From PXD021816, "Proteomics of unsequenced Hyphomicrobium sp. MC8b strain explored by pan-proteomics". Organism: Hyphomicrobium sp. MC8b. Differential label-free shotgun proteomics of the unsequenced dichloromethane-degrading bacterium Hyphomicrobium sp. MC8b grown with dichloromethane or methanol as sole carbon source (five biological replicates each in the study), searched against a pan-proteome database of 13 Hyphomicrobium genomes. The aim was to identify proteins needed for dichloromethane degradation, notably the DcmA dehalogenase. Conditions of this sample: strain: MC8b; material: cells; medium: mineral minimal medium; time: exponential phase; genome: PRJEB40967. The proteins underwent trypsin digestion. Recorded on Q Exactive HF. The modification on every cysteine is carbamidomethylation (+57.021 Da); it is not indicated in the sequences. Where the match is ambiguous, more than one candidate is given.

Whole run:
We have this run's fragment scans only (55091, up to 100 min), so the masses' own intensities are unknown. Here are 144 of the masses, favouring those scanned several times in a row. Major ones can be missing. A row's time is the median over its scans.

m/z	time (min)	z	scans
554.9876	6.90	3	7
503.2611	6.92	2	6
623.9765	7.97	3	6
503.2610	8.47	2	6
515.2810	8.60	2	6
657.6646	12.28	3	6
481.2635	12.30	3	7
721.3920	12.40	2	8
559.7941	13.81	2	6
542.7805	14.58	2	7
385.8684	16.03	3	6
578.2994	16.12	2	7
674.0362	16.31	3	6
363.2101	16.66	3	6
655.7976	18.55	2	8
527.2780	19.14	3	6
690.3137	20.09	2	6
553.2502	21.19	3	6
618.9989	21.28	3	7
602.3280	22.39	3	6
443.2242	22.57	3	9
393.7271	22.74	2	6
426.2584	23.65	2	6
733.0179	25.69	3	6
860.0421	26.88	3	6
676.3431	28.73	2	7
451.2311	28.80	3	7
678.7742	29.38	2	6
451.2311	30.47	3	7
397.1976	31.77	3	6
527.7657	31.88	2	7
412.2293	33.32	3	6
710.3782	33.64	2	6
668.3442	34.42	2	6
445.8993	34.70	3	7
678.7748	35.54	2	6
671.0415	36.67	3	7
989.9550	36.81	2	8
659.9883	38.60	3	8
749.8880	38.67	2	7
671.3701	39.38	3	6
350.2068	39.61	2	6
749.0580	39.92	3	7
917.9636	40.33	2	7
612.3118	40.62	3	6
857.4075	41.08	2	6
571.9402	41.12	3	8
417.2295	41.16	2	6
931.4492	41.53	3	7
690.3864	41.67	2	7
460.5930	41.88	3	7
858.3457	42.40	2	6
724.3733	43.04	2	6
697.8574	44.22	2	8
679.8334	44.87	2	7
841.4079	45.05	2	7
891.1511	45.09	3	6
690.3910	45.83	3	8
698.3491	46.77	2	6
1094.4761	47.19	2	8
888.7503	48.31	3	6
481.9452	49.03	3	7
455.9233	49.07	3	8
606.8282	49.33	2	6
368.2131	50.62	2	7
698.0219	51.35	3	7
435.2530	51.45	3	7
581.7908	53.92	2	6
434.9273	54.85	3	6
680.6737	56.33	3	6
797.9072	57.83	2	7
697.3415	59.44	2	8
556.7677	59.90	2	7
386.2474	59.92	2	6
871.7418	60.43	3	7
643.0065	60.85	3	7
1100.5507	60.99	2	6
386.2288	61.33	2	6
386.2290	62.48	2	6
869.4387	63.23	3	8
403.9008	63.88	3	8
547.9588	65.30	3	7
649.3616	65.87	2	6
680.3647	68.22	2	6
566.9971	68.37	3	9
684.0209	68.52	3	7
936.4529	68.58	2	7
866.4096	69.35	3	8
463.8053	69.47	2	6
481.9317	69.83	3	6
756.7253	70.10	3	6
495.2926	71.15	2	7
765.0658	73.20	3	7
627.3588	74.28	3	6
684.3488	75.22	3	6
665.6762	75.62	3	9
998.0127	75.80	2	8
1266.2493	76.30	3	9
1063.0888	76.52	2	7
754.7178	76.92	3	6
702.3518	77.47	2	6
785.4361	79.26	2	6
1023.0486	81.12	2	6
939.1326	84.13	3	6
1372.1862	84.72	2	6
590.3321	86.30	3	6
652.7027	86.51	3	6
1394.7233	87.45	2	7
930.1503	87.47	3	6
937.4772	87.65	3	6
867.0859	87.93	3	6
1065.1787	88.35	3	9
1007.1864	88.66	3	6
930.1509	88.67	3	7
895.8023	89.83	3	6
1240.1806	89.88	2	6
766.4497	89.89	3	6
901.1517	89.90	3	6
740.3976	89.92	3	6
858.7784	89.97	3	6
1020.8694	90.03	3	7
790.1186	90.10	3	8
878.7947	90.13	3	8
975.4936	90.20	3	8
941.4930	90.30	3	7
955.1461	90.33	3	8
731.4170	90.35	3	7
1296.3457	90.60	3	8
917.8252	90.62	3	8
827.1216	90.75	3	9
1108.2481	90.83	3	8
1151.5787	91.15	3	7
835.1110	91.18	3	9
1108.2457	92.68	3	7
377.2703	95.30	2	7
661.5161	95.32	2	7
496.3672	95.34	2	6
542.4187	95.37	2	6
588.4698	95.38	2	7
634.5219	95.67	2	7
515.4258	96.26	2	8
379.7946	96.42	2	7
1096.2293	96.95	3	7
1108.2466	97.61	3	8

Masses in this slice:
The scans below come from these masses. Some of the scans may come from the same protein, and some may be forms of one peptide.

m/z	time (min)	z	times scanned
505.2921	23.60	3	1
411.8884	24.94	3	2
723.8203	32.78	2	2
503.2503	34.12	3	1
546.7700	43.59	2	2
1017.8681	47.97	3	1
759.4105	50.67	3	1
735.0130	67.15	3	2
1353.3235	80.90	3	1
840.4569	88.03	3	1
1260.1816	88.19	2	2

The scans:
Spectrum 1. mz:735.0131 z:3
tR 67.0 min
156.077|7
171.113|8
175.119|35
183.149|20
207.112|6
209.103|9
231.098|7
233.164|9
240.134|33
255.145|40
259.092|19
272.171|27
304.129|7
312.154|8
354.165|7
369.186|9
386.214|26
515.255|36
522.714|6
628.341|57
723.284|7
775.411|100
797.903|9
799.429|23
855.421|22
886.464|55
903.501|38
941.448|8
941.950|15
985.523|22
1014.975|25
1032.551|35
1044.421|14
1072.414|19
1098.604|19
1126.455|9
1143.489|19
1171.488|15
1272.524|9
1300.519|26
Assignment: SSFGDDRCFVEKFIENPR, probability 0.99
Source protein: propionyl-CoA carboxylase (SAMN04488557_1054, A0A1I7N249, Hyphomicrobium facile)
Fragment matches:
- 175.119: y1+
- 255.145: y2-NH3+
- 272.171: y2+
- 304.129: b3-H2O+
- 369.186: y3-NH3+
- 386.214: y3+
- 515.255: y4+
- 628.341: y5+
- 775.411: y6+
- 797.903: y12++
- 855.421: y13++
- 886.464: y7-NH3+
- 903.501: y7+
- 941.448: y15++
- 941.950: y15++ isotope
- 1014.975: b17++
- 1032.551: y8+
- 1044.421: a9+
- 1072.414: b9+
- 1143.489: a10+
- 1171.488: b10+
- 1272.524: a11+
- 1300.519: b11+

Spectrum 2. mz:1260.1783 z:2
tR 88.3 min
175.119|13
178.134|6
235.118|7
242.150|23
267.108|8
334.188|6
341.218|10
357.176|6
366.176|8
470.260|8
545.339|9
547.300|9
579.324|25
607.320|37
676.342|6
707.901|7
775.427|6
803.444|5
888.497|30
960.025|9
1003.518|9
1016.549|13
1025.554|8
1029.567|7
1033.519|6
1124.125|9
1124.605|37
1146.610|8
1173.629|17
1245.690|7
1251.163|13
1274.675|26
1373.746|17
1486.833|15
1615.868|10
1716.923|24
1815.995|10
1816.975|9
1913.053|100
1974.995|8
Assignment: LQVEHPVTELVTGIDLVEQMIR, probability 0.99
Source protein: a variant or close relative of propionyl-CoA carboxylase (SAMN04488557_1054, A0A1I7N249, Hyphomicrobium facile)
Fragment matches:
- 175.119: y1+
- 235.118: internal-HP
- 242.150: b2+
- 267.108: internal-EH
- 334.188: internal-HPV
- 341.218: b3+
- 357.176: internal-QVE
- 366.176: internal-VEH
- 470.260: b4+
- 547.300: y4+
- 579.324: a5+
- 607.320: b5+
- 676.342: y5+
- 803.444: b7+
- 888.497: y7+
- 1003.518: y8+
- 1016.549: y18-H2O++
- 1025.554: y18++
- 1033.519: b9+
- 1146.610: b10+
- 1173.629: y10+
- 1245.690: b11+
- 1251.163: precursor-H2O++
- 1274.675: y11+
- 1373.746: y12+
- 1486.833: y13+
- 1615.868: y14+
- 1716.923: y15+
- 1815.995: y16+
- 1913.053: y17+

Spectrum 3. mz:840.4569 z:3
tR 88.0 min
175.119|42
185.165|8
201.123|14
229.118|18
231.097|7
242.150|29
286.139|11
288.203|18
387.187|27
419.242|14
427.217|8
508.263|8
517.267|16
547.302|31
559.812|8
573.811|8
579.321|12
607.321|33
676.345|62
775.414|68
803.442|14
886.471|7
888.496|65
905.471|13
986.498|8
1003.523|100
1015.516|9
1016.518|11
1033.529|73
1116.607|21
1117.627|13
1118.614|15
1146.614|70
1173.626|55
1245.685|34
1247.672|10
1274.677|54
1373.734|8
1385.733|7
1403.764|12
The same neutral mass as scan 2, at another charge and at about the same time. The peaks in common include scan 2's y1+, y4+, y5+, y7+, y8+, y10+, y11+ and y12+.
Assignment: LQVEHPVTELVTGIDLVEQMIR, probability 0.99
Source protein: a variant or close relative of propionyl-CoA carboxylase (SAMN04488557_1054, A0A1I7N249, Hyphomicrobium facile)
Fragment matches:
- 175.119: y1+
- 201.123: internal-VT
- 229.118: internal-VE
- 231.097: internal-TE
- 242.150: b2+
- 286.139: internal-GID
- 288.203: y2+
- 387.187: internal-TGID
- 419.242: y3+
- 427.217: internal-PVTE
- 508.263: b9-H2O++
- 517.267: b9++
- 547.302: y4+
- 573.811: b10++
- 579.321: a5+
- 607.321: b5+
- 676.345: y5+
- 775.414: y6+
- 803.442: b7+
- 886.471: b8-H2O+
- 888.496: y7+
- 986.498: y8-NH3+
- 1003.523: y8+
- 1015.516: b9-H2O+
- 1016.518: b9-H2O+ isotope
- 1033.529: b9+
- 1116.607: y9+
- 1118.614: a10+
- 1146.614: b10+
- 1173.626: y10+
- 1245.685: b11+
- 1274.677: y11+
- 1373.734: y12+
- 1385.733: b13-H2O+
- 1403.764: b13+

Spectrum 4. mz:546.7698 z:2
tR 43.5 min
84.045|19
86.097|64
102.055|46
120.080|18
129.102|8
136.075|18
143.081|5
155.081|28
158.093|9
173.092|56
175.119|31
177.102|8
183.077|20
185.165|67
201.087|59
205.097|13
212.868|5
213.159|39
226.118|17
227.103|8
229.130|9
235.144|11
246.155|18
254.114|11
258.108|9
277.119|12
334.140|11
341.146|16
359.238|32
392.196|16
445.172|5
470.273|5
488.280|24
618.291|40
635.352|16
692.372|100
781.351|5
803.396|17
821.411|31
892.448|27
Assignment: EAAEGFELAR, probability 0.99
Source protein: propionyl-CoA carboxylase (SAMN04488557_1054, A0A1I7N249, Hyphomicrobium facile)
Fragment matches:
- 84.045: E-H2O immonium
- 86.097: L/I immonium
- 102.055: a1+
- 120.080: F immonium
- 143.081: internal-AA
- 158.093: y1-NH3+
- 173.092: a2+
- 175.119: y1+
- 177.102: internal-GF-CO
- 183.077: b2-H2O+
- 201.087: b2+
- 205.097: internal-GF
- 229.130: y2-NH3+
- 246.155: y2+
- 254.114: b3-H2O+
- 258.108: internal-AEG
- 277.119: internal-FE
- 334.140: internal-EGF
- 359.238: y3+
- 470.273: y4-H2O+
- 488.280: y4+
- 635.352: y5+
- 692.372: y6+
- 803.396: y7-H2O+
- 821.411: y7+
- 892.448: y8+

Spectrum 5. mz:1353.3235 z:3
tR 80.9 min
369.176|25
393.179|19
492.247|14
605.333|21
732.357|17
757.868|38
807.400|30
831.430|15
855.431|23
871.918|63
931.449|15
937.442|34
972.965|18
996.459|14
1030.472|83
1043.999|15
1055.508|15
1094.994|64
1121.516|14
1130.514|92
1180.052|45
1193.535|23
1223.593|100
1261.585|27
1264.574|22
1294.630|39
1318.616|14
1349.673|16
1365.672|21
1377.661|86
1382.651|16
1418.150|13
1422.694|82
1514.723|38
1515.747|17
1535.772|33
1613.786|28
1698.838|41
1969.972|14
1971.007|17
Assignment: TVAVYSDADRDALHVDMADEAVHIGPAPAAQSYLLMDK picked at isotope +2, probability 0.60
Source protein: a variant or close relative of propionyl-CoA carboxylase (SAMN04488557_1054, A0A1I7N249, Hyphomicrobium facile), if the peptide is right
Fragment matches:
- 393.179: y3+
- 492.247: internal-QSYL
- 757.868: b14++
- 1193.535: b11+
- 1264.574: b12+
- 1349.673: a13+
- 1377.661: b13+
- 1514.723: b14+
- 1613.786: b15+

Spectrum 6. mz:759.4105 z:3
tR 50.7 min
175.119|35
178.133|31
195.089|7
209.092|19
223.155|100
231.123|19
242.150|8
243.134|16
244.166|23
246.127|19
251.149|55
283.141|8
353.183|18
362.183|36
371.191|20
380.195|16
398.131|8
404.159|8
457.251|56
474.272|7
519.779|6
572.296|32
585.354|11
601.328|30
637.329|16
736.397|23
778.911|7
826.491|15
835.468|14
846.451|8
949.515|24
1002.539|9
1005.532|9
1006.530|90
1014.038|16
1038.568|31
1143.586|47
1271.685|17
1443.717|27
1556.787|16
Assignment: HIEIQVLGDKHGNVVYLGER, probability 0.99
Source protein: propionyl-CoA carboxylase (SAMN04488557_1054, A0A1I7N249, Hyphomicrobium facile)
Fragment matches:
- 175.119: y1+
- 195.089: internal-HG
- 223.155: a2+
- 242.150: internal-IQ
- 243.134: internal-IE
- 251.149: b2+
- 353.183: internal-EIQ-H2O
- 362.183: b3-H2O+
- 371.191: internal-EIQ
- 380.195: b3+
- 474.272: y4+
- 572.296: y10++
- 637.329: y5+
- 736.397: y6+
- 778.911: y14++
- 835.468: y7+
- 949.515: y8+
- 1005.532: b9+
- 1006.530: y9+
- 1143.586: y10+
- 1271.685: y11+
- 1443.717: y13+

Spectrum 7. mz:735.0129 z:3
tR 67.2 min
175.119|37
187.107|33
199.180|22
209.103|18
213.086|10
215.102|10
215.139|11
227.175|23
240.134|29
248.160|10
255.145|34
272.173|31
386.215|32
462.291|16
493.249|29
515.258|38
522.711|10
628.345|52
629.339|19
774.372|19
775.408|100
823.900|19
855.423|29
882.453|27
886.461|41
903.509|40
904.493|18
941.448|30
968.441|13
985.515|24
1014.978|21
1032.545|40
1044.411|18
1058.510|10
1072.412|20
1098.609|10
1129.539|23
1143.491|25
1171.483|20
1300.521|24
The same precursor as scan 1 and at about the same time. Shared peaks include scan 1's y3+, y4+, y5+, y6+, y7+, y8+, y13++ and y15++.
Assignment: SSFGDDRCFVEKFIENPR, probability 0.99
Source protein: propionyl-CoA carboxylase (SAMN04488557_1054, A0A1I7N249, Hyphomicrobium facile)
Fragment matches:
- 175.119: y1+
- 255.145: y2-NH3+
- 272.173: y2+
- 386.215: y3+
- 515.258: y4+
- 628.345: y5+
- 775.408: y6+
- 855.423: y13++
- 903.509: y7+
- 941.448: y15++
- 1014.978: b17++
- 1032.545: y8+
- 1058.510: y17++
- 1072.412: b9+
- 1143.491: a10+
- 1171.483: b10+
- 1300.521: b11+

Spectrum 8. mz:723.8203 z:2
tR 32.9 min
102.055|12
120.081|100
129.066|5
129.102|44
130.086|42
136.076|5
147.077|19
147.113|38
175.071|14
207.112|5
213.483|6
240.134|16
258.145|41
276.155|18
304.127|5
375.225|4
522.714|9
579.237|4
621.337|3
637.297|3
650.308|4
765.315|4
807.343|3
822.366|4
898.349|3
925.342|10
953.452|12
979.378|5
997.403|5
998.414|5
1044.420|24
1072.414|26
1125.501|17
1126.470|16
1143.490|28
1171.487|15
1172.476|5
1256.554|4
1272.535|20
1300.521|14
Compared with scan 7, the neutral mass is about 756.39 Da lighter. Recurring here: that scan's b9+, b10+ and b11+. Moved by the same mass: scan 7's y7+ to 147.113 (y1+ here), y8+ to 276.155 (y2+ here).
Assignment: SSFGDDRCFVEK, probability 0.98
Source protein: propionyl-CoA carboxylase (SAMN04488557_1054, A0A1I7N249, Hyphomicrobium facile)
Fragment matches:
- 102.055: E immonium
- 120.081: F immonium
- 129.102: y1-H2O+
- 130.086: y1-NH3+
- 147.077: a2+
- 147.113: y1+
- 175.071: b2+
- 258.145: y2-H2O+
- 276.155: y2+
- 304.127: b3-H2O+
- 375.225: y3+
- 579.237: internal-DRCF
- 765.315: b7+
- 925.342: b8+
- 953.452: y7+
- 1044.420: a9+
- 1072.414: b9+
- 1125.501: y9+
- 1143.490: a10+
- 1171.487: b10+
- 1272.535: a11+
- 1300.521: b11+

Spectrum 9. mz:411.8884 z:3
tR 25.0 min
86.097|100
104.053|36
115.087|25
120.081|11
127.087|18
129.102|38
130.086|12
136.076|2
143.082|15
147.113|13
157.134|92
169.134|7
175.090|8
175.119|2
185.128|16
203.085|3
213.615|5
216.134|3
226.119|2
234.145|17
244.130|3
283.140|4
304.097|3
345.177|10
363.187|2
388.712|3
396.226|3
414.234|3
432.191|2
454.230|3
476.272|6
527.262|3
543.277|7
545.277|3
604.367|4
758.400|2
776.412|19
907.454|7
Assignment: AIAAMGDKIESK, probability 0.99
Source protein: propionyl-CoA carboxylase (SAMN04488557_1054, A0A1I7N249, Hyphomicrobium facile)
Fragment matches:
- 86.097: L/I immonium
- 104.053: M immonium
- 115.087: internal-AA-CO
- 129.102: y1-H2O+
- 130.086: y1-NH3+
- 143.082: internal-AA
- 147.113: y1+
- 157.134: a2+
- 175.090: internal-AM-CO
- 185.128: b2+
- 203.085: internal-AM
- 216.134: y2-H2O+
- 234.145: y2+
- 244.130: internal-DK
- 304.097: internal-MGD
- 345.177: y3-H2O+
- 363.187: y3+
- 388.712: y7++
- 414.234: internal-GDKI
- 432.191: internal-MGDK
- 454.230: y8++
- 476.272: y4+
- 604.367: y5+
- 776.412: y7+
- 907.454: y8+

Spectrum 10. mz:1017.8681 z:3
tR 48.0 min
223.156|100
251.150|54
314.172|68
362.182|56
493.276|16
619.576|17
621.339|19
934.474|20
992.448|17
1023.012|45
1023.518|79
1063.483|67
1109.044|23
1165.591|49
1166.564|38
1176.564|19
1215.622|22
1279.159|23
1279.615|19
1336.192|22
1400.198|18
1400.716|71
Assignment: HIEIQVLGDKHGNVVYLGERECSIQR picked at isotope +2, probability 0.60
Source protein: propionyl-CoA carboxylase (SAMN04488557_1054, A0A1I7N249, Hyphomicrobium facile), if the peptide is right
Fragment matches:
- 223.156: a2+
- 251.150: b2+
- 362.182: b3-H2O+
- 493.276: b4+
- 621.339: b5+
- 1023.012: y17++
- 1023.518: y17++ isotope
- 1109.044: y19++
- 1165.591: y20++
- 1279.159: y22++
- 1400.198: y24++

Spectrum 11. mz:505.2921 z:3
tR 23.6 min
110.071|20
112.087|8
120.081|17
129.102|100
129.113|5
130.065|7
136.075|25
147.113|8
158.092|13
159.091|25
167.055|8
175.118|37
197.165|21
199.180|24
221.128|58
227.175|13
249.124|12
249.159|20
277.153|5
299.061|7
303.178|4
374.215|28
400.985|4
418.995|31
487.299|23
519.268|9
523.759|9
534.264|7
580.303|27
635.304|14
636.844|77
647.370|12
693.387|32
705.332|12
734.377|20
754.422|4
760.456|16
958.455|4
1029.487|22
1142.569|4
Assignment: KILIANRGEIACR, probability 0.99
Source protein: propionyl-CoA carboxylase (SAMN04488557_1054, A0A1I7N249, Hyphomicrobium facile)
Fragment matches:
- 112.087: R-NH3 immonium
- 129.113: R immonium
- 158.092: y1-NH3+
- 175.118: y1+
- 519.268: y4+
- 523.759: y9++
- 580.303: y10++
- 636.844: y11++
- 693.387: y12++
- 705.332: y6+
- 958.455: y8-NH3+
- 1029.487: y9-NH3+
- 1142.569: y10-NH3+

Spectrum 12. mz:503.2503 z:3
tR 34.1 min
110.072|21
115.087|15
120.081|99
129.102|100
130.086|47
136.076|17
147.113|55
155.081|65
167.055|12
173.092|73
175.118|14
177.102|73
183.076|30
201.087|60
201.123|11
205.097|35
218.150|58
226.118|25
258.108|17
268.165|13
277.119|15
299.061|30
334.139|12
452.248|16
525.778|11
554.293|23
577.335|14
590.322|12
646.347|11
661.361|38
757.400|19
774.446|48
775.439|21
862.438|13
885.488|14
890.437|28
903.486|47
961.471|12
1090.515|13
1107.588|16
Compared with scan 4, this peptide measures about 415.20 Da heavier. Recurring here: that scan's b2+. Moved by the same mass: that scan's y1+ to 590.322 (y5+ here), y2+ to 661.361 (y6+ here), y3+ to 774.446 (y7+ here), y4+ to 903.486 (y8+ here), y6+ to 1107.588 (y10+ here).
Assignment: EAAEGFELARSEAK, probability 0.99
Source protein: propionyl-CoA carboxylase (SAMN04488557_1054, A0A1I7N249, Hyphomicrobium facile)
Fragment matches:
- 120.081: F immonium
- 129.102: y1-H2O+
- 130.086: y1-NH3+
- 147.113: y1+
- 173.092: a2+
- 177.102: internal-GF-CO
- 183.076: b2-H2O+
- 201.087: b2+
- 201.123: y2-NH3+
- 205.097: internal-GF
- 218.150: y2+
- 258.108: internal-AEG
- 277.119: internal-FE
- 334.139: internal-EGF
- 452.248: y8++
- 525.778: y9++
- 554.293: y10++
- 590.322: y5+
- 661.361: y6+
- 774.446: y7+
- 903.486: y8+
- 1107.588: y10+

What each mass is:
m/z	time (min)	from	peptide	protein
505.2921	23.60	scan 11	KILIANRGEIACR	propionyl-CoA carboxylase (A0A1I7N249)
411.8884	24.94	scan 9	AIAAMGDKIESK	propionyl-CoA carboxylase (A0A1I7N249)
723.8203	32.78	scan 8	SSFGDDRCFVEK	propionyl-CoA carboxylase (A0A1I7N249)
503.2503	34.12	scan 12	EAAEGFELARSEAK	propionyl-CoA carboxylase (A0A1I7N249)
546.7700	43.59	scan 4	EAAEGFELAR	propionyl-CoA carboxylase (A0A1I7N249)
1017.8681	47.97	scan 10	HIEIQVLGDKHGNVVYLGERECSIQR picked at isotope +2 (uncertain)	propionyl-CoA carboxylase (A0A1I7N249), if the peptide is right
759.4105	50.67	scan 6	HIEIQVLGDKHGNVVYLGER	propionyl-CoA carboxylase (A0A1I7N249)
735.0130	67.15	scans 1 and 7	SSFGDDRCFVEKFIENPR	propionyl-CoA carboxylase (A0A1I7N249)
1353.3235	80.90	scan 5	TVAVYSDADRDALHVDMADEAVHIGPAPAAQSYLLMDK picked at isotope +2 (uncertain)	a variant or close relative of propionyl-CoA carboxylase (A0A1I7N249), if the peptide is right
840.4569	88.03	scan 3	LQVEHPVTELVTGIDLVEQMIR	a variant or close relative of propionyl-CoA carboxylase (A0A1I7N249)
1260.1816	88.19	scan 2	LQVEHPVTELVTGIDLVEQMIR	a variant or close relative of propionyl-CoA carboxylase (A0A1I7N249)

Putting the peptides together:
- Scans 1, 2, 3, 4, 6, 7, 8, 9, 11 and 12: 8 peptides of propionyl-CoA carboxylase (SAMN04488557_1054, A0A1I7N249, Hyphomicrobium facile) or of its close relatives. Scans 5 and 10 may belong here too.